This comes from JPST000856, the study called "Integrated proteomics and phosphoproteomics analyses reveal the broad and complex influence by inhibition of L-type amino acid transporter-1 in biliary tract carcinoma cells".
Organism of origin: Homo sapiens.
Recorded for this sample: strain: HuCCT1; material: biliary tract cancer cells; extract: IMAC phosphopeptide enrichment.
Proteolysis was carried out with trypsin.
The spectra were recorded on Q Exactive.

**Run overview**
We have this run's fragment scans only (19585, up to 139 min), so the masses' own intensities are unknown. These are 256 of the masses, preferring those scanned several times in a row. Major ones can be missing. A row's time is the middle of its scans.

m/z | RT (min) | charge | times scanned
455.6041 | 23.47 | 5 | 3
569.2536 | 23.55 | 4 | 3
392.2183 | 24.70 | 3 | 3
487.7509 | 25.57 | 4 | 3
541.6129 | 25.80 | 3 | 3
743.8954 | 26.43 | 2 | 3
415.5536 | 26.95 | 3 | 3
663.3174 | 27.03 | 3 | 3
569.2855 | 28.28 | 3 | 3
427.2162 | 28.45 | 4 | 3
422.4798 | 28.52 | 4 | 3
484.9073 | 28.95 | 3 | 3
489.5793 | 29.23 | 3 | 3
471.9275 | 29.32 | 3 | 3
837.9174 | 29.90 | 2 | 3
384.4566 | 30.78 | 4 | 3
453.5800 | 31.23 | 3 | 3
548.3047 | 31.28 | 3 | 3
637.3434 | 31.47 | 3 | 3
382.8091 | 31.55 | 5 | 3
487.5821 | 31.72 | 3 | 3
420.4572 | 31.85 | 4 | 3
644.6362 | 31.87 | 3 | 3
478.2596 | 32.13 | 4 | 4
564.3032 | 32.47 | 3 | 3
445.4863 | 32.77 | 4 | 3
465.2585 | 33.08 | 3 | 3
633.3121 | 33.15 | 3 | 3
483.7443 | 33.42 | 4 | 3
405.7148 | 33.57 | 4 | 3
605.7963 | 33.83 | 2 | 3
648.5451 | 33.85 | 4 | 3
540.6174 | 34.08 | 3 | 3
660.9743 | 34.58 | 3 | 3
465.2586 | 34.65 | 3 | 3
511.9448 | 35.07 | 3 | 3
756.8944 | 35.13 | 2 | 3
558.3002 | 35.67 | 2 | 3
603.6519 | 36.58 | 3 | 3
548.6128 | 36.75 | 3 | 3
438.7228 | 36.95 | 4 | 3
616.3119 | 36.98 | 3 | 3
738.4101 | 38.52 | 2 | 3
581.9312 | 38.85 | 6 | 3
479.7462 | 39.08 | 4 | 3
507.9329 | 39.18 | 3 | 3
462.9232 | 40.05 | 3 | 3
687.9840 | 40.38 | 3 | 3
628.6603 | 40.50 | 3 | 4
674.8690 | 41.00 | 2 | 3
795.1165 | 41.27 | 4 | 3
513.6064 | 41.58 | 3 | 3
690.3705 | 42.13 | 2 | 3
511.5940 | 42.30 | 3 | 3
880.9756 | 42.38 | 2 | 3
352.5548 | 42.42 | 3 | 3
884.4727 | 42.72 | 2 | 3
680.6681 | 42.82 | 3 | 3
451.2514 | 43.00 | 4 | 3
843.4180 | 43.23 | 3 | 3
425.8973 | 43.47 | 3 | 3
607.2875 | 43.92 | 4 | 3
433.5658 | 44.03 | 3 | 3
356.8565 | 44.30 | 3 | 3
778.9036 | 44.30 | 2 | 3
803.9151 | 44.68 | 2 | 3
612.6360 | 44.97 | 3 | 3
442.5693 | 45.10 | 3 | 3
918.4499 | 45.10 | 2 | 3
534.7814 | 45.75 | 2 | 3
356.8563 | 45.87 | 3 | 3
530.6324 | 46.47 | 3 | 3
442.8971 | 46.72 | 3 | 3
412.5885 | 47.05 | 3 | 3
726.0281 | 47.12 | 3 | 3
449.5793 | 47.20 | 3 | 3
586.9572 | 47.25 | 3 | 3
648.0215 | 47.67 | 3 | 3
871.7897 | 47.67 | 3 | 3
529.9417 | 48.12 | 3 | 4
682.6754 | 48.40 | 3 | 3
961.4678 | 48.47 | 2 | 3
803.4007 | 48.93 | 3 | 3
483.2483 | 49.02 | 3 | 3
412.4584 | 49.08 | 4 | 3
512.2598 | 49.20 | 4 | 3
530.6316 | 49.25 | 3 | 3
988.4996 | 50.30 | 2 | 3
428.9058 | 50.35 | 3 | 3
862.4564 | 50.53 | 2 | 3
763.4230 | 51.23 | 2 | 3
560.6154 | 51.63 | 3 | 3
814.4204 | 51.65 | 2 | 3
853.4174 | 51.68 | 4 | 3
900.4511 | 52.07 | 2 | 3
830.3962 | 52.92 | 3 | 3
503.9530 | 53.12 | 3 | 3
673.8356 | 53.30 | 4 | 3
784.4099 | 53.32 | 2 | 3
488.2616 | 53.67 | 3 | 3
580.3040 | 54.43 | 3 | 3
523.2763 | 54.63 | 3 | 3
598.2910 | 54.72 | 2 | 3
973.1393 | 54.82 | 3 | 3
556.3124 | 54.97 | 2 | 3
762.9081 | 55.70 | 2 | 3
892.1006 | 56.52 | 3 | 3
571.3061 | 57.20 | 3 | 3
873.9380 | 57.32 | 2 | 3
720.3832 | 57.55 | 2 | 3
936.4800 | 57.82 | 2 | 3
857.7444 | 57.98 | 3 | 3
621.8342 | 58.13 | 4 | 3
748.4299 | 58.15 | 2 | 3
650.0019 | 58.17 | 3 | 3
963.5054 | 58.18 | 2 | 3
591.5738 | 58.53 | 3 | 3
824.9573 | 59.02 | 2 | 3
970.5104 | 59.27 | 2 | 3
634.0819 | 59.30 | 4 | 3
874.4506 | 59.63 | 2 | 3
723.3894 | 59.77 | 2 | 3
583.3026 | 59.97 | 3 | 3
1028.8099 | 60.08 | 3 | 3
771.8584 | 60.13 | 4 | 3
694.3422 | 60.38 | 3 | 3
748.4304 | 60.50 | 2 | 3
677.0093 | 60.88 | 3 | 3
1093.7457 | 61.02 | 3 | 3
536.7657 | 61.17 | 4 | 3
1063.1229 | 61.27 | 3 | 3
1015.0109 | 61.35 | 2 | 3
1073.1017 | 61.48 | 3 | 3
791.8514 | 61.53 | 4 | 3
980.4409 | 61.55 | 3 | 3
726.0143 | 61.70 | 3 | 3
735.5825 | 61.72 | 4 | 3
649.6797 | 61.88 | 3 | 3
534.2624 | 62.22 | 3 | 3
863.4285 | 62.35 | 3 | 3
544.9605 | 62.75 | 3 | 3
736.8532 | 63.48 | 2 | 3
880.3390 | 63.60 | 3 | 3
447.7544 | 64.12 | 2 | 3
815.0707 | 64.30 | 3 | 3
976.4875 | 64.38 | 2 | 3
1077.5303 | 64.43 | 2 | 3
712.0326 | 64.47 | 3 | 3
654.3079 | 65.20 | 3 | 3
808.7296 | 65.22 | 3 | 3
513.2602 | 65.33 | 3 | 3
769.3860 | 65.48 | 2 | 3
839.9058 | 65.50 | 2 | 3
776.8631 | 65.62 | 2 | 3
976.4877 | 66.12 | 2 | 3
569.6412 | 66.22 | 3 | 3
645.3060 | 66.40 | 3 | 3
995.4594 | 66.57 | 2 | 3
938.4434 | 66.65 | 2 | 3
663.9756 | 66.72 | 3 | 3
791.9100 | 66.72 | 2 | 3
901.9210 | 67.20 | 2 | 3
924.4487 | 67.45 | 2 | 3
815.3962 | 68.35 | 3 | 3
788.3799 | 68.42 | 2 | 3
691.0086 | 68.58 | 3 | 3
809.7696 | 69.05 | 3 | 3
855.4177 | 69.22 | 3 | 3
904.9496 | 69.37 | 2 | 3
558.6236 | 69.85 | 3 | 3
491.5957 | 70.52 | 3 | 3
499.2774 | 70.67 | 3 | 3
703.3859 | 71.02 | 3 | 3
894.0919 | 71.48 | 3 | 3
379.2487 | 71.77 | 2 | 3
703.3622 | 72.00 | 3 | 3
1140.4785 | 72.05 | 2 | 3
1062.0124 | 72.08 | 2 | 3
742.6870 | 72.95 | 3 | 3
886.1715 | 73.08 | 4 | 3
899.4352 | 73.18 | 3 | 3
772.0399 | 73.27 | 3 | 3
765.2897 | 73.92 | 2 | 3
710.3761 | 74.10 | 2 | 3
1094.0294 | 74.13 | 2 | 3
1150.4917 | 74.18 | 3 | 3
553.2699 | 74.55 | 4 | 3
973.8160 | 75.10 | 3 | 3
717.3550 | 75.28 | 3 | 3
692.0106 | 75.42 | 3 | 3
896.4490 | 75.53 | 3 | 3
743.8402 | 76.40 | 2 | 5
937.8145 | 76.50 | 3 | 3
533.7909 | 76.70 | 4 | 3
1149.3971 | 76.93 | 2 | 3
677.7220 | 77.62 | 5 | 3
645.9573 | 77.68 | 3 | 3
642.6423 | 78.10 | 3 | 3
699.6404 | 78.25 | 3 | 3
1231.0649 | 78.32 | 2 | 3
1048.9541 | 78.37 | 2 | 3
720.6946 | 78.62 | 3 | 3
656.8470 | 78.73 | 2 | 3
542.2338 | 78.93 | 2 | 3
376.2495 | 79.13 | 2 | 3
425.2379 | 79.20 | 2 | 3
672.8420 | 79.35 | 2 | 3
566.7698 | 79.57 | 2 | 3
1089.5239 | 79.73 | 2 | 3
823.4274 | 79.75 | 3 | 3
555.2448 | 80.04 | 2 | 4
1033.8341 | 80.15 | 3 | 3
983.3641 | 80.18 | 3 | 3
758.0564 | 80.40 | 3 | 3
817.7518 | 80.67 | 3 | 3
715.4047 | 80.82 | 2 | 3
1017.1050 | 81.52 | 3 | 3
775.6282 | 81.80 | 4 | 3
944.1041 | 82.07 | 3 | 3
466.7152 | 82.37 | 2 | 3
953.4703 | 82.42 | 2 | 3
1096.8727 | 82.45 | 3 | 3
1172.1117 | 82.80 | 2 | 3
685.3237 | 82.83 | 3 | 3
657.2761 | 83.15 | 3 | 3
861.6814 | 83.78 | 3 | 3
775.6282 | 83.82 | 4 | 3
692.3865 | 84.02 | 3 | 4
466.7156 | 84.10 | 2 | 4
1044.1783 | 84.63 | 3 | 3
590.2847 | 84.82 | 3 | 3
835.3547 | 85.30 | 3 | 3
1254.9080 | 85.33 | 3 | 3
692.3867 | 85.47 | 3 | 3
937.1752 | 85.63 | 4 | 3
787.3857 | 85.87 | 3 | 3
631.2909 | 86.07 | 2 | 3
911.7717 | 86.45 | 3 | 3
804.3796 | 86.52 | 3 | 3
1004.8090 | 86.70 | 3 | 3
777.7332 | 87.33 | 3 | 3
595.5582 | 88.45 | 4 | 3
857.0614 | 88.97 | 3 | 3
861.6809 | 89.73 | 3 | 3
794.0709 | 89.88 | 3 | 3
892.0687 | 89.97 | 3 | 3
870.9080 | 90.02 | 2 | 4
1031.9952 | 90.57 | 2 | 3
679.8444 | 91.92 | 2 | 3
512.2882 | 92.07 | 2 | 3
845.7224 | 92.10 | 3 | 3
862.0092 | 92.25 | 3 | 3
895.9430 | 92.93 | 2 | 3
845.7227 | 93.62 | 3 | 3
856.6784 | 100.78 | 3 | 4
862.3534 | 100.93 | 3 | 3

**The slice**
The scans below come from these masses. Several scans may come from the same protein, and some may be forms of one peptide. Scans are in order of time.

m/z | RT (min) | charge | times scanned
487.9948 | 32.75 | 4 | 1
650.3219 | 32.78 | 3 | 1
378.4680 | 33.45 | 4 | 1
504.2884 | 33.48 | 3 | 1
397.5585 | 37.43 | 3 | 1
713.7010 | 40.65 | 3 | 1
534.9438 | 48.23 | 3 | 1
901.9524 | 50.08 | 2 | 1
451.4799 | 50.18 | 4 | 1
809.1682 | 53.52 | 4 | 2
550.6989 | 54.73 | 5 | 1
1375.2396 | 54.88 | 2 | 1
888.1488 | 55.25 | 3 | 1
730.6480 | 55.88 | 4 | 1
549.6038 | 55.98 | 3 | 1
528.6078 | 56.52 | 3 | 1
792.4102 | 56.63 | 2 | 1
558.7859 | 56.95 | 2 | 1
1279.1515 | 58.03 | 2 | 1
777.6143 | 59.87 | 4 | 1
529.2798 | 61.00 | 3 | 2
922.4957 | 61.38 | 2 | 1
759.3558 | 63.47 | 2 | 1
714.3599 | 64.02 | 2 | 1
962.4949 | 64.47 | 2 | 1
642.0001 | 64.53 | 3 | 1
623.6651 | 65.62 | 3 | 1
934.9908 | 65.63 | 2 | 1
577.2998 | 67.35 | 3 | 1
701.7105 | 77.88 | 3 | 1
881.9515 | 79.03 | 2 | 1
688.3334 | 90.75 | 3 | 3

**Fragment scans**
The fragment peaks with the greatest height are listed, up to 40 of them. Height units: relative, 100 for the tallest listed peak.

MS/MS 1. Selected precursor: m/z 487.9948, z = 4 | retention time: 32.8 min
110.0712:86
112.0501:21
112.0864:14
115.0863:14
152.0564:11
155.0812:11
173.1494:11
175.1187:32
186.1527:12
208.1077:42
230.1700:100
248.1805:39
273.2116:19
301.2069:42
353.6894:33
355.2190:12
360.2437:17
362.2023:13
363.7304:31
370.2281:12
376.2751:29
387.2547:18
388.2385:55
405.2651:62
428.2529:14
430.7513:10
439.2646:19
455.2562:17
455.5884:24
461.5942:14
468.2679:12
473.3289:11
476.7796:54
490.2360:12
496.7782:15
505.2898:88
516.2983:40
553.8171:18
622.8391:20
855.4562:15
Putative IDs: {"(tmt)-ASQC(cam)S(ph)PGPEGHRK(tmt)": "very likely"}
Fragment ions:
ion	m/z
y1	376.2751
y4++	363.7304
y5++	428.2529
y6++	476.7796
y7++	505.2898
y8++	553.8171
b1	301.2069
b2	388.2385
b3	516.2983
y4-NH3++	355.2190
y6-NH3++	468.2679
y7-NH3++	496.7782
b2-H2O	370.2281
a1	273.2116
a2	360.2437
PG internal	155.0812
imm(H)	110.0712
imm(R-NH3)	112.0864
whole tag	230.1700

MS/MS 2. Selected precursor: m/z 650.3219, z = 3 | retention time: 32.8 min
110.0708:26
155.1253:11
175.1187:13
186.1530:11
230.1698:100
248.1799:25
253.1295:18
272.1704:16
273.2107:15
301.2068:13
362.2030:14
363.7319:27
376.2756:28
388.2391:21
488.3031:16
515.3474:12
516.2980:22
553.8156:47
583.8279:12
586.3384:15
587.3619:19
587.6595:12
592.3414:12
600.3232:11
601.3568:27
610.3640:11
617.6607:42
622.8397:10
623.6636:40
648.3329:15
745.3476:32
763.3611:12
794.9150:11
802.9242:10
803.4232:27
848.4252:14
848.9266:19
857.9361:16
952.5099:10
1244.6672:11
The same neutral mass as scan 1, in a different charge state and at about the same time. Recurring here: scan 1's b1, b2, b3, y1, y4++ and y8++.
Putative IDs: {"(tmt)-ASQC(cam)S(ph)PGPEGHRK(tmt)": "near certain"}
Fragment ions:
ion	m/z
y1	376.2756
y4++	363.7319
y8++	553.8156
b1	301.2068
b2	388.2391
b3	516.2980
y2-NH3	515.3474
b5-H3PO4	745.3476
a1	273.2107
a3	488.3031
p-H3PO4+++	617.6607
imm(H)	110.0708
whole tag	230.1698

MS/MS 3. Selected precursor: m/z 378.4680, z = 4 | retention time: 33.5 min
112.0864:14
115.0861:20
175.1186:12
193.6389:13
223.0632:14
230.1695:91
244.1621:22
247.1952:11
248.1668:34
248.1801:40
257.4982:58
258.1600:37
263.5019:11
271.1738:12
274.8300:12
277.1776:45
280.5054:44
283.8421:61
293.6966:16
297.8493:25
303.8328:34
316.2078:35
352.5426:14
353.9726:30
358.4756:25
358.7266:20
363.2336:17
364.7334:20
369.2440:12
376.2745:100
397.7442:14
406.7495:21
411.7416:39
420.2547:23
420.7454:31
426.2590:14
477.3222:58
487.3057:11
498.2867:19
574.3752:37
Putative IDs: {"(tmt)-REVRS(ph)PTK(tmt)": "near certain"}
Fragment ions:
ion	m/z
y1	376.2745
y2	477.3222
y3	574.3752
b1++	193.6389
b2++	258.1600
b4+++	257.4982
b2-NH3	498.2867
b5-H3PO4++	420.2547
p-H3PO4++++	353.9726
imm(R-NH3)	112.0864
whole tag	230.1695

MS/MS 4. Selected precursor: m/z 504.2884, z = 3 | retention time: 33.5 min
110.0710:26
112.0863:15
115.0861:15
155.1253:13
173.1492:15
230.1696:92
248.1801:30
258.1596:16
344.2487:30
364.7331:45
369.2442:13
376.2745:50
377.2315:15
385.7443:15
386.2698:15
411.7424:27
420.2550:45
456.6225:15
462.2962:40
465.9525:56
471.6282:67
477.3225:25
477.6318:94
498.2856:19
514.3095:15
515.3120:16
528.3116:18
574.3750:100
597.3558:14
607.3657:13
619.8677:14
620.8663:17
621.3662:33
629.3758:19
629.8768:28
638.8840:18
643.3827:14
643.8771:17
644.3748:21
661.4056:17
Same neutral mass as scan 3, in a different charge state and at about the same time. The peaks in common include scan 3's b2++, y1, y2 and y3.
Putative IDs: {"(tmt)-REVRS(ph)PTK(tmt)": "near certain"}
Fragment ions:
ion	m/z
y1	376.2745
y2	477.3225
y3	574.3750
b1	386.2698
b2	515.3120
b2++	258.1596
b4++	385.7443
y7-H3PO4++	514.3095
b3-NH3	597.3558
b4-NH3++	377.2315
b5-H3PO4++	420.2550
p-H3PO4+++	471.6282
p-H2O+++	498.2856
imm(R-NH3)	112.0863
whole tag	230.1696

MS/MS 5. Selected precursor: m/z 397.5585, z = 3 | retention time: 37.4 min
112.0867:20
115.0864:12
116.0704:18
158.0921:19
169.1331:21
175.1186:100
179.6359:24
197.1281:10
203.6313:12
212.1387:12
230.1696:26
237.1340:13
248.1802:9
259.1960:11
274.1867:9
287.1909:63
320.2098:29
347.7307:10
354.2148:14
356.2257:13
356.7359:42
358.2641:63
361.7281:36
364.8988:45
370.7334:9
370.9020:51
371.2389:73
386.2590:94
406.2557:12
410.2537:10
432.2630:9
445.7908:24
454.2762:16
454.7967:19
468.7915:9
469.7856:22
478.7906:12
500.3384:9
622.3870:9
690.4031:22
Putative IDs: {"(tmt)-GVPRT(ph)PVR": "near certain"}
Fragment ions:
ion	m/z
y1	175.1186
y2	274.1867
y3	371.2389
b1	287.1909
b2	386.2590
b4++	320.2098
y1-NH3	158.0921
y3-NH3	354.2148
y4-H3PO4	454.2762
b4-NH3	622.3870
b5-H3PO4++	361.7281
b6-H3PO4++	410.2537
a1	259.1960
a2	358.2641
p-H3PO4+++	364.8988
VP-CO internal	169.1331
VP internal	197.1281
imm(R-NH3)	112.0867
whole tag	230.1696

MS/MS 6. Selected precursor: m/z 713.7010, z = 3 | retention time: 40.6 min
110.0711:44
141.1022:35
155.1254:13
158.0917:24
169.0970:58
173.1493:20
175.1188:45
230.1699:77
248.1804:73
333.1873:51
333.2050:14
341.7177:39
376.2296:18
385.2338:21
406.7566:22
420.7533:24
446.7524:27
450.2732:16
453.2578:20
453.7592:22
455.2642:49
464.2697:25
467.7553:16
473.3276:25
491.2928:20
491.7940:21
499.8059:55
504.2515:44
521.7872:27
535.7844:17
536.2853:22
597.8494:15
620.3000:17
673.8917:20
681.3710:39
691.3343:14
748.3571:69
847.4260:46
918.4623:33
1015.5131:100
Putative IDs: {"(tmt)-RRAS(ph)SASVPAVGASAEGTR": "very likely", "(tmt)-RRASS(ph)ASVPAVGASAEGTR": "long shot"}
These differ only in where the modification sits.
Fragment ions, taking the likeliest candidate:
ion	m/z
y1	175.1188
y3	333.1873
y6	620.3000
y7	691.3343
y8	748.3571
y9	847.4260
y10	918.4623
y11	1015.5131
y1-NH3	158.0917
b4-H3PO4++	341.7177
b5-H3PO4++	385.2338
b6-H3PO4++	420.7533
b7-H3PO4++	464.2697
b7-H2O++	504.2515
b10-H3PO4++	597.8494
PA-CO internal	141.1022
PA internal	169.0970
whole tag	230.1699

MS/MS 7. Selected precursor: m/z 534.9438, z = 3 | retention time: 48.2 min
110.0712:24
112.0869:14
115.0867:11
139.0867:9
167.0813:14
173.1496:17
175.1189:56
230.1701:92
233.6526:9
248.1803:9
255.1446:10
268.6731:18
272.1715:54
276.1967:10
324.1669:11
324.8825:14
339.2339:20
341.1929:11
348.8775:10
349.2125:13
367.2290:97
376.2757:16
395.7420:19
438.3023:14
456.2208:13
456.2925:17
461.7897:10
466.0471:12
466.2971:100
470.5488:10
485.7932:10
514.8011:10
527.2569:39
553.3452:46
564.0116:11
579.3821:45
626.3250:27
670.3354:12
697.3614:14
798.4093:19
Putative IDs: {"(tmt)-HVLQTAVADS(ph)PR": "near certain"}
Fragment ions:
ion	m/z
y1	175.1189
y2	272.1715
b1	367.2290
b2	466.2971
b2++	233.6526
b3	579.3821
y2-NH3	255.1446
y3-H3PO4	341.1929
y4-H3PO4	456.2208
y5-H3PO4	527.2569
y6-H3PO4	626.3250
y7-H3PO4	697.3614
y8-H3PO4	798.4093
b5-H2O++	395.7420
a1	339.2339
a2	438.3023
imm(H)	110.0712
imm(R-NH3)	112.0869
whole tag	230.1701

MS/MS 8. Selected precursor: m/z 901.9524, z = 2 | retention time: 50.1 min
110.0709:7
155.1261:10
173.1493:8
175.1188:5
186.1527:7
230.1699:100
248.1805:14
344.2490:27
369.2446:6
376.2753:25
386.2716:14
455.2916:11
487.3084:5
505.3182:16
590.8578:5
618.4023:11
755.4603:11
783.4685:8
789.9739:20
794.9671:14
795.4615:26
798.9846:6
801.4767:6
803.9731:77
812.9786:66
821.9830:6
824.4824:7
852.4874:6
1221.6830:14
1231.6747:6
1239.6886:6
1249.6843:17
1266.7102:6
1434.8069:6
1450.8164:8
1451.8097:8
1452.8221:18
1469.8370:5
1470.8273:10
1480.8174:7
Putative IDs: {"(tmt)-RS(ph)LTNS(ph)HLEK(tmt)": "likely", "(tmt)-RSLT(ph)NS(ph)HLEK(tmt)": "long shot"}
These differ only in where the modification sits.
Fragment ions, taking the likeliest candidate:
ion	m/z
y1	376.2753
y2	505.3182
y3	618.4023
y4	755.4603
b1	386.2716
y2-H2O	487.3084
y5-H3PO4	824.4824
b2-H3PO4	455.2916
b5-H3PO4	783.4685
imm(H)	110.0709
whole tag	230.1699

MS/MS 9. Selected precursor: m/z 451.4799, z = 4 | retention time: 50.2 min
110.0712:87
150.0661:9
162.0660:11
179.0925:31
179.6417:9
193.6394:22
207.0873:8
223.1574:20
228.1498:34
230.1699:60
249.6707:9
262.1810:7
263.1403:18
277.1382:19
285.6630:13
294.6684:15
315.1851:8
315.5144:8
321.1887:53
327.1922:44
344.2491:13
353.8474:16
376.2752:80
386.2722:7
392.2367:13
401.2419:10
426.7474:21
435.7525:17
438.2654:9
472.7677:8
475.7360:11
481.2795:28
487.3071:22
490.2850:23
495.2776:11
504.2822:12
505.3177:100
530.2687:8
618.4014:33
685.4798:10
Putative IDs: {"(tmt)-RS(ph)LTNS(ph)HLEK(tmt)": "very likely", "(tmt)-RS(ph)LT(ph)NSHLEK(tmt)": "long shot"}
These differ only in where the modification sits.
Fragment ions, taking the likeliest candidate:
ion	m/z
y1	376.2752
y2	505.3177
y3	618.4014
b1	386.2722
b1++	193.6394
b2++	277.1382
y2-H2O	487.3071
b2-H3PO4++	228.1498
b5-H3PO4++	392.2367
b6-H3PO4++	475.7360
imm(H)	110.0712
whole tag	230.1699

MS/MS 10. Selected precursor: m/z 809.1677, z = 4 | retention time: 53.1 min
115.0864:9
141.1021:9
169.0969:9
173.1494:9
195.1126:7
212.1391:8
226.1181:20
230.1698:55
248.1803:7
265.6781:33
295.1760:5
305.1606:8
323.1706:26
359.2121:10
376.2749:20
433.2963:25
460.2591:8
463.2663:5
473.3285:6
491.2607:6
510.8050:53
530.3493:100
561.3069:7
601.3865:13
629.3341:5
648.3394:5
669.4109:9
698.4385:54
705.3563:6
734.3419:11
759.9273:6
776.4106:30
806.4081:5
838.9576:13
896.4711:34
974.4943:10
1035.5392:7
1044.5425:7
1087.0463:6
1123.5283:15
Putative IDs: {"(tmt)-ETTSGTSTEPVK(tmt)NS(ph)SPAPPQPAPGK(tmt) isolated at M+1": "very likely"}
Fragment ions:
ion	m/z
y1	376.2749
y2	433.2963
y3	530.3493
y3++	265.6781
y4	601.3865
y5	698.4385
y8++	510.8050
b1	359.2121
b2	460.2591
b3	561.3069
b4	648.3394
b5	705.3563
b6	806.4081
b9	1123.5283
b12++	838.9576
PA-CO internal	141.1021
PA internal	169.0969
PP internal	195.1126
PQ internal	226.1181
PPQ internal	323.1706
PAPPQ internal	491.2607
whole tag	230.1698

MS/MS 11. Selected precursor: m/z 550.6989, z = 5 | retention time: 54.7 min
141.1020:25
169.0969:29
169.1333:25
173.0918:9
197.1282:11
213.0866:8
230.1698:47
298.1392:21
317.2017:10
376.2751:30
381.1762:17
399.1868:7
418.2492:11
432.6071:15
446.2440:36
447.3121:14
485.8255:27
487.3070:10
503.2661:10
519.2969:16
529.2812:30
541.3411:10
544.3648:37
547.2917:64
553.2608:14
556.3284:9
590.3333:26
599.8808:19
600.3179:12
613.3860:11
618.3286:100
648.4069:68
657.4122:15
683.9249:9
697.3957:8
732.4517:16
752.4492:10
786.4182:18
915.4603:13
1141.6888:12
Putative IDs: {"(tmt)-SETAPAETATPAPVEK(tmt)S(ph)PAK(tmt)": "near certain"}
Fragment ions:
ion	m/z
y1	376.2751
y2	447.3121
y3	544.3648
y8++	697.3957
b1	317.2017
b2	446.2440
b3	547.2917
b4	618.3286
b6	786.4182
b7	915.4603
y4-H3PO4	613.3860
y5-H3PO4++	485.8255
y6-H2O++	590.3333
y7-H3PO4++	599.8808
y8-H3PO4++	648.4069
y9-H3PO4++	683.9249
y10-H3PO4++	732.4517
b3-H2O	529.2812
b4-H2O	600.3179
a2	418.2492
a3	519.2969
AP-CO internal	141.1020
AP internal	169.0969
PV-CO internal	169.1333
TA internal	173.0918
PV internal	197.1282
PAE internal	298.1392
ETAP internal	399.1868
EK(tmt) internal	487.3070
whole tag	230.1698

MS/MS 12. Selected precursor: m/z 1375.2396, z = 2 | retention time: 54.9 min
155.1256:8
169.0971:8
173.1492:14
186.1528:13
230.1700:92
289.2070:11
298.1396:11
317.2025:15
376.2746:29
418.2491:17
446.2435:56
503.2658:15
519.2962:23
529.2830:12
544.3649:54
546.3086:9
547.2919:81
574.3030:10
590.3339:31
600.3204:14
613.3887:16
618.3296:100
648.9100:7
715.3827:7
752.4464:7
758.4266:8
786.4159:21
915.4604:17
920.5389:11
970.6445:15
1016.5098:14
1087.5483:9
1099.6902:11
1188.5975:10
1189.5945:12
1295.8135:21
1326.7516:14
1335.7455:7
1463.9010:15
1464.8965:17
Same neutral mass as scan 11, at another charge and at about the same time. The peaks in common include that scan's b1, b2, b3, b4, b6, b7, y1 and y3.
Putative IDs: {"(tmt)-SETAPAETATPAPVEK(tmt)S(ph)PAK(tmt)": "near certain"}
Fragment ions:
ion	m/z
y1	376.2746
y3	544.3649
b1	317.2025
b2	446.2435
b3	547.2919
b4	618.3296
b5	715.3827
b6	786.4159
b7	915.4604
b8	1016.5098
b9	1087.5483
b10	1188.5975
y4-H3PO4	613.3887
y5-H3PO4	970.6445
y6-H3PO4	1099.6902
y8-H3PO4	1295.8135
y10-H3PO4	1463.9010
b3-H2O	529.2830
b4-H2O	600.3204
a1	289.2070
a2	418.2491
a3	519.2962
a4	590.3339
a6	758.4266
AP internal	169.0971
PAE internal	298.1396
whole tag	230.1700
b10 isotope	1189.5945
y10-H3PO4 isotope	1464.8965

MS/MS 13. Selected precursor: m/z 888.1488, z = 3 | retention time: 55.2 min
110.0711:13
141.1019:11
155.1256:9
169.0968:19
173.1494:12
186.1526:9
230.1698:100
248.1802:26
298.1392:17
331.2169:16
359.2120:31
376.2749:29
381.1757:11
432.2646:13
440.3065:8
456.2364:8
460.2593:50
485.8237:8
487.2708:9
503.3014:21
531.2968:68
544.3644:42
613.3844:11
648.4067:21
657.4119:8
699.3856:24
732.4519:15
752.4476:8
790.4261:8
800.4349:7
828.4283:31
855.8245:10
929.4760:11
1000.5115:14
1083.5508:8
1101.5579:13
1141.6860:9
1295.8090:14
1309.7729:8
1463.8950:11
Against scan 11, this peptide measures about 87.03 Da lighter. Shared peaks include that scan's y1 and y3. Moved by the same mass: scan 11's b2 to 359.2120 (b1 here), b3 to 460.2593 (b2 here), b4 to 531.2968 (b3 here), b6 to 699.3856 (b5 here), b7 to 828.4283 (b6 here).
Putative IDs: {"(tmt)-ETAPAETATPAPVEK(tmt)S(ph)PAK(tmt)": "near certain"}
Fragment ions:
ion	m/z
y1	376.2749
y3	544.3644
b1	359.2120
b2	460.2593
b3	531.2968
b5	699.3856
b6	828.4283
b7	929.4760
b8	1000.5115
b9	1101.5579
y4-H3PO4	613.3844
y5-H3PO4++	485.8237
y8-H3PO4	1295.8090
y8-H3PO4++	648.4067
y10-H3PO4	1463.8950
y10-H3PO4++	732.4519
b9-H2O	1083.5508
a1	331.2169
a2	432.2646
a3	503.3014
a6	800.4349
AP-CO internal	141.1019
AP internal	169.0968
PAE internal	298.1392
whole tag	230.1698

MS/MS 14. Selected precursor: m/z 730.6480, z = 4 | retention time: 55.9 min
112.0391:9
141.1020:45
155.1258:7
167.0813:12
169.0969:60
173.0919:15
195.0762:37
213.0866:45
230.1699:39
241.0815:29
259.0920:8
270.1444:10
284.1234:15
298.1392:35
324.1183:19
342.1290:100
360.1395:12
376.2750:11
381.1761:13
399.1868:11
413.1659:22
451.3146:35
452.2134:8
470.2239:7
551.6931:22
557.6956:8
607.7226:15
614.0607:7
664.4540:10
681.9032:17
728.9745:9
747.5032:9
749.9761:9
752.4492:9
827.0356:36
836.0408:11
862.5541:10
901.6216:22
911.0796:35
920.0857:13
Putative IDs: {"(ac)-SETAPAETATPAPVEK(tmt)S(ph)PAK(tmt)K(tmt)": "very likely"}
Fragment ions:
ion	m/z
y1	376.2750
y4	901.6216
y4++	451.3146
b2	259.0920
b3	360.1395
y6-H3PO4++	664.4540
y7-H3PO4++	728.9745
y9-H3PO4++	827.0356
y10-H3PO4++	862.5541
y11-H3PO4++	911.0796
b2-H2O	241.0815
b3-H2O	342.1290
b4-H2O	413.1659
TAP internal	270.1444
PAE internal	298.1392
ETAP internal	399.1868
PAETA internal	470.2239
whole tag	230.1699

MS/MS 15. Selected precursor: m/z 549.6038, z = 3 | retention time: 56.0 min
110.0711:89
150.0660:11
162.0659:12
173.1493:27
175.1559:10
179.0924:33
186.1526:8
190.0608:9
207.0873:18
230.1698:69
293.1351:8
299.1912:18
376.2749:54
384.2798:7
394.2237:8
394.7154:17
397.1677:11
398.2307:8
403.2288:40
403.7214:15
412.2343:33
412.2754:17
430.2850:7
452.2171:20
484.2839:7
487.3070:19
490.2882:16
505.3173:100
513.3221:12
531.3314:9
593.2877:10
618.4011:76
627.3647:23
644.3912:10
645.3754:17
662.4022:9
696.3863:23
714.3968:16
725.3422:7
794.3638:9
Compared with scan 9, the neutral mass is about 156.10 Da lighter. Recurring here: that scan's y1, y2 and y3.
Putative IDs: {"(tmt)-S(ph)LTNS(ph)HLEK(tmt)": "near certain"}
Fragment ions:
ion	m/z
y1	376.2749
y2	505.3173
y3	618.4011
b1	397.1677
b4	725.3422
y2-H2O	487.3070
b2-H3PO4	412.2754
b3-H3PO4	513.3221
b3-H2O	593.2877
b4-H3PO4	627.3647
b5-H3PO4	794.3638
imm(H)	110.0711
whole tag	230.1698

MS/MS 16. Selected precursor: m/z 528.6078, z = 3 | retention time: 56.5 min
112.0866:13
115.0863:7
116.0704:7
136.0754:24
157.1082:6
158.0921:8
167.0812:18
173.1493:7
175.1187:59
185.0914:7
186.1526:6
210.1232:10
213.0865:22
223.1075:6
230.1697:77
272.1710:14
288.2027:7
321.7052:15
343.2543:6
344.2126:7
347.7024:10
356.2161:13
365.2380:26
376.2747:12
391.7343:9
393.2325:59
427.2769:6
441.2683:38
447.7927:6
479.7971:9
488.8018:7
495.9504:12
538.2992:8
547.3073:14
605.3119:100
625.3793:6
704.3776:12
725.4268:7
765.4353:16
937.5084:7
Putative IDs: {"(tmt)-YPDVAS(ph)PTLRR": "near certain"}
Fragment ions:
ion	m/z
y1	175.1187
y5++	321.7052
b1	393.2325
b3	605.3119
b4	704.3776
y1-H2O	157.1082
y1-NH3	158.0921
y3-NH3	427.2769
y5-NH3	625.3793
y6-H3PO4++	356.2161
y7-H3PO4++	391.7343
y8-H3PO4++	441.2683
y10-H3PO4++	547.3073
a1	365.2380
p-H3PO4+++	495.9504
PD-CO internal	185.0914
PD internal	213.0865
imm(R-NH3)	112.0866
imm(Y)	136.0754
whole tag	230.1697

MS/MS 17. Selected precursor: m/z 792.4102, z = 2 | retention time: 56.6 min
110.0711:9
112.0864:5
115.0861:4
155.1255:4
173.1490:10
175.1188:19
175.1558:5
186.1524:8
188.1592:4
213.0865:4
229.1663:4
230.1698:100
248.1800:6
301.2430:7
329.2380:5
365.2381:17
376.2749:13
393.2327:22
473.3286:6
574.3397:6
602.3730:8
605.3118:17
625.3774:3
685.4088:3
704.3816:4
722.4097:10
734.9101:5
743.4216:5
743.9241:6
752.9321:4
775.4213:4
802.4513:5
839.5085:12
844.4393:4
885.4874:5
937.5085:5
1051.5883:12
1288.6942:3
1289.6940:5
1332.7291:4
The same neutral mass as scan 16, at another charge and at about the same time. The peaks in common include scan 16's b1, b3, b4 and y1.
Putative IDs: {"(tmt)-YPDVAS(ph)PTLRR": "near certain"}
Fragment ions:
ion	m/z
y1	175.1188
b1	393.2327
b3	605.3118
b4	704.3816
b5	775.4213
y5-NH3	625.3774
b6-H3PO4	844.4393
a1	365.2381
p-H3PO4++	743.4216
imm(R-NH3)	112.0864
whole tag	230.1698
p-H3PO4++ isotope	743.9241

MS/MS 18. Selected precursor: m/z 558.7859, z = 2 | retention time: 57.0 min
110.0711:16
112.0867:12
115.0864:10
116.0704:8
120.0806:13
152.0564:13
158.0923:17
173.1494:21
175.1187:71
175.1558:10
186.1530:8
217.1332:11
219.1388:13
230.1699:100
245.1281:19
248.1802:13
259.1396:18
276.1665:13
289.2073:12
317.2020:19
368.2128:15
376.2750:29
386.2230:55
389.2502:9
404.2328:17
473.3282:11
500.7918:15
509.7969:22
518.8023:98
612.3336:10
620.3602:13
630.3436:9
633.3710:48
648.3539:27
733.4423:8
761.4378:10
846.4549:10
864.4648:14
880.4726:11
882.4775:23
Putative IDs: {"(tmt)-SS(ph)PFLTR": "near certain"}
Fragment ions:
ion	m/z
y1	175.1187
y2	276.1665
y3	389.2502
y5	633.3710
b1	317.2020
y1-NH3	158.0923
y2-NH3	259.1396
b2-H3PO4	386.2230
b4-H3PO4	630.3436
a1	289.2073
p-H3PO4++	509.7969
imm(R-NH3)	112.0867
imm(F)	120.0806
whole tag	230.1699

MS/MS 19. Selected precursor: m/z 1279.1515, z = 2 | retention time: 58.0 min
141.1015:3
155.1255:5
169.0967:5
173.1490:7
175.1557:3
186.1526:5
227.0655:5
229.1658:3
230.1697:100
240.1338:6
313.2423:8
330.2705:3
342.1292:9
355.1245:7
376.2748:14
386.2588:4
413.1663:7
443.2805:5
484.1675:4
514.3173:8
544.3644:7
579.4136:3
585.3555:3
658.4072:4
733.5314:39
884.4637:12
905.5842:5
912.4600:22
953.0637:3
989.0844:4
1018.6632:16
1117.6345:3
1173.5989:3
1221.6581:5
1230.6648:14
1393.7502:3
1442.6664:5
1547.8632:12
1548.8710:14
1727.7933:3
Putative IDs: {"(ac)-S(ph)DQEAK(tmt)PSTEDLGDK(tmt)K(tmt)": "near certain"}
Fragment ions:
ion	m/z
y1	376.2748
y2	733.5314
y4	905.5842
y5	1018.6632
y10	1547.8632
y11++	953.0637
b2-H3PO4	227.0655
b3-H3PO4	355.1245
b4-H3PO4	484.1675
b6-H3PO4	912.4600
whole tag	230.1697
y10 isotope	1548.8710

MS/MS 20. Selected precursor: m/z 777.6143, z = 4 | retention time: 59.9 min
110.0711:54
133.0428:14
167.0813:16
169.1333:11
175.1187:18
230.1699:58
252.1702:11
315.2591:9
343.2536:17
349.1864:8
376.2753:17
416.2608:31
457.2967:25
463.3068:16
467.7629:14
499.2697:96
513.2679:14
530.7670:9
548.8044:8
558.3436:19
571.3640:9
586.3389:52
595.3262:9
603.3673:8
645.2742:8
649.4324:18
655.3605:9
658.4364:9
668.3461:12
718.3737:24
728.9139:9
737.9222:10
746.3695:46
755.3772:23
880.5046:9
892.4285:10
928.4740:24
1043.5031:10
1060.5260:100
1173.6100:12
Putative IDs: {"(tmt)-LNEC(cam)IS(ph)PVANEM(ox)NHLPAHSHDLQR": "near certain"}
Fragment ions:
ion	m/z
y1	175.1187
y3	416.2608
y5	668.3461
y6	755.3772
y7	892.4285
y9	1060.5260
y9++	530.7670
y10	1173.6100
b1	343.2536
b2	457.2967
b3	586.3389
b4	746.3695
y9-NH3	1043.5031
b6-H3PO4	928.4740
a1	315.2591
a3	558.3436
a4	718.3737
PAHSHD internal	645.2742
imm(H)	110.0711
imm(C(cam))	133.0428
whole tag	230.1699

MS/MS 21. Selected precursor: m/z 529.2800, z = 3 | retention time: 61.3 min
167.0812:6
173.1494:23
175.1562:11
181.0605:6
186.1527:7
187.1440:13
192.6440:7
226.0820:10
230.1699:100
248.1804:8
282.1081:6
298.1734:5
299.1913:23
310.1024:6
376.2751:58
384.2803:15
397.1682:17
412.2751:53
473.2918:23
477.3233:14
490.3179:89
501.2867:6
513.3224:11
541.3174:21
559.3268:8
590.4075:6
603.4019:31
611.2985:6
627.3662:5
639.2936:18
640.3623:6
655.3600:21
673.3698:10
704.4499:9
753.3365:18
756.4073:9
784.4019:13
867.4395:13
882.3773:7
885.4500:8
Putative IDs: {"(tmt)-S(ph)LENETLNK(tmt)": "near certain"}
Fragment ions:
ion	m/z
y1	376.2751
y2	490.3179
y3	603.4019
y4	704.4499
b1	397.1682
b3	639.2936
b4	753.3365
b5	882.3773
y2-NH3	473.2918
b2-H3PO4	412.2751
b3-H3PO4	541.3174
b4-H3PO4	655.3600
b5-H3PO4	784.4019
b6-H3PO4	885.4500
a3	611.2985
whole tag	230.1699

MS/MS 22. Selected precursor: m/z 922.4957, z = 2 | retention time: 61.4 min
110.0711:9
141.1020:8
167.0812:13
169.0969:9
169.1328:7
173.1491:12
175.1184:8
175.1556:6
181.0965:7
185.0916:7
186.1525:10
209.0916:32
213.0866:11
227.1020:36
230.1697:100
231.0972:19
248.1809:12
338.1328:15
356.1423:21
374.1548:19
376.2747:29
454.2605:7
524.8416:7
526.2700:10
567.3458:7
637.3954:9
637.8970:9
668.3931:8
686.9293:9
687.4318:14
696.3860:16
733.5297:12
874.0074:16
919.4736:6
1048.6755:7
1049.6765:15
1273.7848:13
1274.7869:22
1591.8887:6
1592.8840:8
Putative IDs: {"(ac)-TTEVGS(ph)VSEVK(tmt)K(tmt)": "very likely"}
Fragment ions:
ion	m/z
y1	376.2747
y2	733.5297
y5	1048.6755
b3	374.1548
y8-H3PO4	1273.7848
y8-H3PO4++	637.3954
y9-H3PO4++	686.9293
b2-H2O	227.1020
b3-H2O	356.1423
whole tag	230.1697
y8-H3PO4++ isotope	637.8970
y9-H3PO4++ isotope	687.4318

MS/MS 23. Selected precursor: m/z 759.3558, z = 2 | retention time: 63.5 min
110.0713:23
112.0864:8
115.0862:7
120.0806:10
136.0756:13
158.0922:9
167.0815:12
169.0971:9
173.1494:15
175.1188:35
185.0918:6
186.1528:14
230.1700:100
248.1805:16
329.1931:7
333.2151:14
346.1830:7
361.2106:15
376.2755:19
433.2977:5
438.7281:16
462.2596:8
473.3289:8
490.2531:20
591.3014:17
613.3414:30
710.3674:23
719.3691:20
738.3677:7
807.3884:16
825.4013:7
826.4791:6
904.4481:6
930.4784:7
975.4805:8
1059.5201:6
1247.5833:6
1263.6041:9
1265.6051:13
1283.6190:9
Putative IDs: {"(tmt)-METFS(ph)PAVGNR": "near certain"}
Fragment ions:
ion	m/z
y1	175.1188
y3	346.1830
y6	613.3414
b1	361.2106
b2	490.2531
b3	591.3014
b4	738.3677
y1-NH3	158.0922
y9-H3PO4	930.4784
y10-H3PO4	1059.5201
b5-H3PO4	807.3884
b6-H3PO4	904.4481
b7-H3PO4	975.4805
a1	333.2151
a2	462.2596
p-H3PO4++	710.3674
PA internal	169.0971
imm(R-NH3)	112.0864
imm(F)	120.0806
whole tag	230.1700

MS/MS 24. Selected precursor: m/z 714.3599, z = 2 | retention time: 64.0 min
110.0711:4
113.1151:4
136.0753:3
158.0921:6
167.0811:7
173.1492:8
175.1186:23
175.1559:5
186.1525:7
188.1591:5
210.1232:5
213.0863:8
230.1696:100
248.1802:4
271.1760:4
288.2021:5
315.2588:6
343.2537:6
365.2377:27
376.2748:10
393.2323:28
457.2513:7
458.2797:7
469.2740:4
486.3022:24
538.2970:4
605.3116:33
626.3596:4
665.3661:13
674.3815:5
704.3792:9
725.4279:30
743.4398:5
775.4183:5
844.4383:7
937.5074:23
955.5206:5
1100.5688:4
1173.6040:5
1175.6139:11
Relative to scan 16, the neutral mass is about 156.10 Da lighter. Recurring here: that scan's b1, b3, b4 and y1.
Putative IDs: {"(tmt)-YPDVAS(ph)PTLR": "near certain"}
Fragment ions:
ion	m/z
y1	175.1186
y2	288.2021
y4	486.3022
b1	393.2323
b3	605.3116
b4	704.3792
b5	775.4183
y1-NH3	158.0921
y2-NH3	271.1760
y4-NH3	469.2740
y6-H3PO4	626.3596
y7-H3PO4	725.4279
y9-H3PO4	937.5074
b6-H3PO4	844.4383
a1	365.2377
p-H3PO4++	665.3661
PD internal	213.0863
imm(Y)	136.0753
whole tag	230.1696

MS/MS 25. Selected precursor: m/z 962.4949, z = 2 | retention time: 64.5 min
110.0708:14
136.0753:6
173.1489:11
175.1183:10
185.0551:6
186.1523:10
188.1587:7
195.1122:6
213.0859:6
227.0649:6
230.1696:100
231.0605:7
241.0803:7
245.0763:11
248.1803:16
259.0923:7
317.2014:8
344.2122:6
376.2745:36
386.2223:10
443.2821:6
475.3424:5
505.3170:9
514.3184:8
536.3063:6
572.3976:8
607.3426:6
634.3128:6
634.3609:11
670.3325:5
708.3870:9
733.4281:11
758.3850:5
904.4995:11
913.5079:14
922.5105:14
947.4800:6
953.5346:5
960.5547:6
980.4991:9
Putative IDs: {"(tmt)-SSHET(ph)LNIVEEK(tmt)": "very likely", "(tmt)-SS(ph)HETLNIVEEK(tmt)": "long shot"}
These differ only in where the modification sits.
Fragment ions, taking the likeliest candidate:
ion	m/z
y1	376.2745
y2	505.3170
y3	634.3609
y4	733.4281
y6	960.5547
b1	317.2014
b4	670.3325
b2-H2O	386.2223
b7-H3PO4	980.4991
p-H3PO4++	913.5079
imm(H)	110.0708
whole tag	230.1696

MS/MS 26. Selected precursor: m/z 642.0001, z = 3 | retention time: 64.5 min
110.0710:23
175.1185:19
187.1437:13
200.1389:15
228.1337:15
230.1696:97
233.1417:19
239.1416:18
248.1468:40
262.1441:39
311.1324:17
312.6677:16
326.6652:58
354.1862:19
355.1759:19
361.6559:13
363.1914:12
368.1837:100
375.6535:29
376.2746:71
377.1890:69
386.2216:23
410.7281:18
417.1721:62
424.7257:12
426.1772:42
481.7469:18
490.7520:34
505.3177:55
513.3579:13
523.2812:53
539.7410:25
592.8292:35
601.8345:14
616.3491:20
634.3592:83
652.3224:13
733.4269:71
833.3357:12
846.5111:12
The same neutral mass as scan 25, at another charge and at about the same time. A modification may sit on another residue here, which would move the fragments between the two sites. Recurring here: scan 25's y1, y2, y3 and y4.
Putative IDs: {"(tmt)-S(ph)SHETLNIVEEK(tmt)": "toss-up", "(tmt)-SS(ph)HETLNIVEEK(tmt)": "long shot"}
These differ only in where the modification sits.
Fragment ions, taking the likeliest candidate:
ion	m/z
y1	376.2746
y2	505.3177
y3	634.3592
y4	733.4269
y5	846.5111
b3++	311.1324
b4++	375.6535
b5++	426.1772
b7++	539.7410
y3-H2O	616.3491
b2-H3PO4	386.2216
b3-H3PO4	523.2812
b3-H3PO4++	262.1441
b4-H3PO4	652.3224
b4-H3PO4++	326.6652
b5-H2O	833.3357
b5-H3PO4++	377.1890
b5-H2O++	417.1721
b7-H3PO4++	490.7520
LN-CO internal	200.1389
LN internal	228.1337
imm(H)	110.0710
whole tag	230.1696

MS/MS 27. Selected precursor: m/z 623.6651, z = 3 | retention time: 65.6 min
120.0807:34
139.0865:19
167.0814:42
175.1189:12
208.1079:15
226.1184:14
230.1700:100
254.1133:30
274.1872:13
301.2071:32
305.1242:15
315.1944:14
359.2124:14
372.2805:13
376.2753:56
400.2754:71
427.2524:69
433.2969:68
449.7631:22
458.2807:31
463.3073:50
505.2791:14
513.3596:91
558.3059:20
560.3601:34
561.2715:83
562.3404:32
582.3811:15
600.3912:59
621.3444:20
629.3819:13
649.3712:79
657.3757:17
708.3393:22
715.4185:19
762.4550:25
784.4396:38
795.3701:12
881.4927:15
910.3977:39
Putative IDs: {"(tmt)-AVLSDS(ph)PQLSEGK(tmt)": "near certain"}
Fragment ions:
ion	m/z
y1	376.2753
y2	433.2969
y3	562.3404
y4	649.3712
y5	762.4550
b1	301.2071
b2	400.2754
b3	513.3596
b4	600.3912
b5	715.4185
b4-H2O	582.3811
b6-H3PO4	784.4396
b7-H3PO4	881.4927
a2	372.2805
PQ internal	226.1184
whole tag	230.1700

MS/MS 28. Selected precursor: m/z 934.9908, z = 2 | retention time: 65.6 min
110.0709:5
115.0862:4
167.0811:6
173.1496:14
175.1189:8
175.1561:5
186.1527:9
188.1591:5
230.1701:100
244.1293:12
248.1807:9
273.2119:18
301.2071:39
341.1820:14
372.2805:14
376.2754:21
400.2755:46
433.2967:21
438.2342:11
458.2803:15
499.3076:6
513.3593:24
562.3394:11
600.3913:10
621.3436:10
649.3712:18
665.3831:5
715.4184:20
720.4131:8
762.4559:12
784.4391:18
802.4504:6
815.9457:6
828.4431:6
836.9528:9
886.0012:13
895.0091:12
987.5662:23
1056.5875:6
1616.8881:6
Same neutral mass as scan 27, in a different charge state and at about the same time. The peaks in common include scan 27's b3, b4, b5, y1, y2, y3, y4 and y5.
Putative IDs: {"(tmt)-AVLSDS(ph)PQLSEGK(tmt)": "near certain"}
Fragment ions:
ion	m/z
y1	376.2754
y2	433.2967
y3	562.3394
y4	649.3712
y5	762.4559
y7	987.5662
b1	301.2071
b2	400.2755
b3	513.3593
b4	600.3913
b5	715.4184
y8-H3PO4	1056.5875
b6-H3PO4	784.4391
a1	273.2119
a2	372.2805
p-H3PO4++	886.0012
whole tag	230.1701

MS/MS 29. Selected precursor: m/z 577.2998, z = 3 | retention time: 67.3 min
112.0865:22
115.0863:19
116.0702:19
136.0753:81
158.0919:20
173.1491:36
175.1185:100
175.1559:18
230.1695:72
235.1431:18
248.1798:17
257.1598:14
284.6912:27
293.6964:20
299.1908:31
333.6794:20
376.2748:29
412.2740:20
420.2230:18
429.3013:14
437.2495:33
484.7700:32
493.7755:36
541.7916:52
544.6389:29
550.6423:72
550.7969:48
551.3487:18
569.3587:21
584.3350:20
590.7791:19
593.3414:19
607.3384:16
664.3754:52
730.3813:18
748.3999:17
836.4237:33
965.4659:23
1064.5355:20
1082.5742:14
Putative IDs: {"(tmt)-S(ph)LRVEGDNIYVR": "near certain"}
Fragment ions:
ion	m/z
y1	175.1185
y3	437.2495
y5	664.3754
y7	836.4237
y8	965.4659
y9	1064.5355
b3++	333.6794
b8++	590.7791
y1-NH3	158.0919
y2-NH3	257.1598
y3-NH3	420.2230
b2-H3PO4	412.2740
b3-H3PO4++	284.6912
b4-NH3	748.3999
b7-H3PO4++	484.7700
b8-H3PO4	1082.5742
b8-H3PO4++	541.7916
p-H3PO4+++	544.6389
imm(R-NH3)	112.0865
imm(Y)	136.0753
whole tag	230.1695

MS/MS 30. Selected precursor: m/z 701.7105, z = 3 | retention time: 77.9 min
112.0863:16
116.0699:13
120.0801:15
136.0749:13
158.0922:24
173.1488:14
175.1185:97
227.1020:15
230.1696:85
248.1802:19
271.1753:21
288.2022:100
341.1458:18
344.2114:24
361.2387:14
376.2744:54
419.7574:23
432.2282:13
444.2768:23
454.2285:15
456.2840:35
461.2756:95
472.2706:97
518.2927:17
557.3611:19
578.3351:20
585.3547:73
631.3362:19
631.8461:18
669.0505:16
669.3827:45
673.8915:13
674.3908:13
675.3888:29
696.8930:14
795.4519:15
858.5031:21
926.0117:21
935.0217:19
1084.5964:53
Putative IDs: {"(tmt)-NQIPRT(ph)PENLITEIR": "near certain"}
Fragment ions:
ion	m/z
y1	175.1185
y2	288.2022
y4	518.2927
y7	858.5031
y9	1084.5964
b1	344.2114
b2	472.2706
b3	585.3547
b5++	419.7574
y1-NH3	158.0922
y2-NH3	271.1753
b6-H3PO4++	461.2756
a2	444.2768
a3	557.3611
p-H3PO4+++	669.0505
PE internal	227.1020
PEN internal	341.1458
PENL internal	454.2285
imm(R-NH3)	112.0863
whole tag	230.1696

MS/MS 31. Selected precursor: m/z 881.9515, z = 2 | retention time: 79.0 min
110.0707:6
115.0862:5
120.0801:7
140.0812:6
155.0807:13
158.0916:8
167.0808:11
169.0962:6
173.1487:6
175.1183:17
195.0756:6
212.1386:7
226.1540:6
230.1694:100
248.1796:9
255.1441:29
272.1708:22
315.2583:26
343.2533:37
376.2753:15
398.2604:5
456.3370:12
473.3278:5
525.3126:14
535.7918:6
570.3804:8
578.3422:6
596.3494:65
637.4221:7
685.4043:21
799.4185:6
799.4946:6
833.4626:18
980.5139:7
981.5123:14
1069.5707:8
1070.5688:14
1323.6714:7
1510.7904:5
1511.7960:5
Putative IDs: {"(tmt)-ILNDLS(ph)SDAPGVPR": "toss-up", "(tmt)-ILNDLSS(ph)DAPGVPR": "toss-up"}
These differ only in where the modification sits.
Fragment ions, taking the likeliest candidate:
ion	m/z
y1	175.1183
y2	272.1708
y5	525.3126
y6	596.3494
b1	343.2533
b2	456.3370
b3	570.3804
b4	685.4043
y1-NH3	158.0916
y2-NH3	255.1441
y10-H3PO4	980.5139
b8-H3PO4	1069.5707
a1	315.2583
PG internal	155.0807
AP internal	169.0962
whole tag	230.1694

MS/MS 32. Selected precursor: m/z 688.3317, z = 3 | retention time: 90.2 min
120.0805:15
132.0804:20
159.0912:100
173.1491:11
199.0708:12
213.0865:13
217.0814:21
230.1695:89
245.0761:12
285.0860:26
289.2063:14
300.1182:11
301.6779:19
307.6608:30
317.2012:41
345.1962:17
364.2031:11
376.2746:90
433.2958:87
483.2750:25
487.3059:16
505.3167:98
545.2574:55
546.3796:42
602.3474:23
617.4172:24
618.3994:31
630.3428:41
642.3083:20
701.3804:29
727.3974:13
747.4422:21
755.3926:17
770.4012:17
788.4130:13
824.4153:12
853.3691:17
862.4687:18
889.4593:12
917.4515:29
Putative IDs: {"(tmt)-SPS(ph)FASEWDEIEK(tmt)": "very likely"}
Fragment ions:
ion	m/z
y1	376.2746
y2	505.3167
y3	618.3994
y4	747.4422
y5	862.4687
b1	317.2012
y2-H2O	487.3059
b3-H3PO4	483.2750
b4-H3PO4	630.3428
b5-H3PO4	701.3804
b6-H3PO4	788.4130
b7-H3PO4	917.4515
a1	289.2063
SE-H2O internal	199.0708
SE internal	217.0814
DE internal	245.0761
imm(F)	120.0805
imm(W)	159.0912
whole tag	230.1695

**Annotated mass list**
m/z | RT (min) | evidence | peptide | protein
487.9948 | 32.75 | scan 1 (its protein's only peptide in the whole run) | (tmt)-ASQC(cam)S(ph)PGPEGHRK(tmt) | BICRAL (rests on one peptide)
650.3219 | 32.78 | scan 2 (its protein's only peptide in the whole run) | (tmt)-ASQC(cam)S(ph)PGPEGHRK(tmt) | BICRAL (rests on one peptide)
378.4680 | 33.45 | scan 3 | (tmt)-REVRS(ph)PTK(tmt) | EPB41L2
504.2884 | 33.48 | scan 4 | (tmt)-REVRS(ph)PTK(tmt) | EPB41L2
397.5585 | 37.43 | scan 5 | (tmt)-GVPRT(ph)PVR | TICRR
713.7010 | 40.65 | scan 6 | (tmt)-RRAS(ph)SASVPAVGASAEGTR (site uncertain) | PANK2
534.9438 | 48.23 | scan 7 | (tmt)-HVLQTAVADS(ph)PR | TICRR
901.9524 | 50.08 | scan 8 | (tmt)-RS(ph)LTNS(ph)HLEK(tmt) (site uncertain) | SLC38A1
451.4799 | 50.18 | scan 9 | (tmt)-RS(ph)LTNS(ph)HLEK(tmt) (site uncertain) | SLC38A1
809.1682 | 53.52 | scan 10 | (tmt)-ETTSGTSTEPVK(tmt)NS(ph)SPAPPQPAPGK(tmt) isolated at M+1 | -
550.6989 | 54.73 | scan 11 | (tmt)-SETAPAETATPAPVEK(tmt)S(ph)PAK(tmt) | H1-5
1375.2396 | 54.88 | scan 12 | (tmt)-SETAPAETATPAPVEK(tmt)S(ph)PAK(tmt) | H1-5
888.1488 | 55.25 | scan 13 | (tmt)-ETAPAETATPAPVEK(tmt)S(ph)PAK(tmt) | H1-5
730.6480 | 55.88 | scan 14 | (ac)-SETAPAETATPAPVEK(tmt)S(ph)PAK(tmt)K(tmt) | H1-5
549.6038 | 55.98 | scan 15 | (tmt)-S(ph)LTNS(ph)HLEK(tmt) | SLC38A1
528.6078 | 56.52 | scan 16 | (tmt)-YPDVAS(ph)PTLRR | NAV2
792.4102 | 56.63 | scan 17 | (tmt)-YPDVAS(ph)PTLRR | NAV2
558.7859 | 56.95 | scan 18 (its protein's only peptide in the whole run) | (tmt)-SS(ph)PFLTR | RC3H2 (rests on one peptide)
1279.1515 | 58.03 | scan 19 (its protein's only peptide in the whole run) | (ac)-S(ph)DQEAK(tmt)PSTEDLGDK(tmt)K(tmt) | SUMO1 (rests on one peptide)
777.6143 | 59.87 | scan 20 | (tmt)-LNEC(cam)IS(ph)PVANEM(ox)NHLPAHSHDLQR | SP100
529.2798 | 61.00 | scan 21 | (tmt)-S(ph)LENETLNK(tmt) | EIF4B
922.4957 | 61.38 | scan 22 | (ac)-TTEVGS(ph)VSEVK(tmt)K(tmt) | EPB41L2
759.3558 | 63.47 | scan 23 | (tmt)-METFS(ph)PAVGNR | HAUS6
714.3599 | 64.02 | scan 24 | (tmt)-YPDVAS(ph)PTLR | NAV2
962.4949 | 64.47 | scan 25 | (tmt)-SSHET(ph)LNIVEEK(tmt) (site uncertain) | EPB41L2
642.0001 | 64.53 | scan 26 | (tmt)-S(ph)SHETLNIVEEK(tmt) (site uncertain) | EPB41L2
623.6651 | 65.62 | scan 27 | (tmt)-AVLSDS(ph)PQLSEGK(tmt) | HAUS6
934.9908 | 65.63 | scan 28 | (tmt)-AVLSDS(ph)PQLSEGK(tmt) | HAUS6
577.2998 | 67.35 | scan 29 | (tmt)-S(ph)LRVEGDNIYVR | EPB41L2
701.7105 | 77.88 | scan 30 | (tmt)-NQIPRT(ph)PENLITEIR | HAUS6
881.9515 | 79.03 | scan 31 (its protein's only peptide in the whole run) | (tmt)-ILNDLS(ph)SDAPGVPR (site uncertain) | CREB1 (rests on one peptide)
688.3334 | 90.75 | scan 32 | (tmt)-SPS(ph)FASEWDEIEK(tmt) | ANKS1A

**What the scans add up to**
- Scans 3, 4, 22, 25, 26 and 29: 4 peptides of Band 4.1-like protein 2 (EPB41L2, O43491). These scans cover residues 2-13, 594-601, 614-625 and 682-693 of its 1005 residues.
- Scans 5 and 7: 2 peptides of Treslin (TICRR, Q7Z2Z1). These scans cover residues 432-443 and 562-569 of its 1910 residues.
- Scans 8, 9 and 15: 2 peptides of Sodium-coupled neutral amino acid symporter 1 (SLC38A1, Q9H2H9). These scans cover residues 51-60 of its 487 residues.
- Scans 11, 12, 13 and 14: 3 peptides of Histone H1.5 (H1-5, P16401). These scans cover residues 2-22 of its 226 residues.
- Scans 16, 17 and 24: 2 peptides of Neuron navigator 2 (NAV2, Q8IVL1). These scans cover residues 1314-1324 of its 2488 residues.
- Scans 23, 27, 28 and 30: 3 peptides of HAUS augmin-like complex subunit 6 (HAUS6, Q7Z4H7). These scans cover residues 547-559, 579-593 and 711-721 of its 955 residues.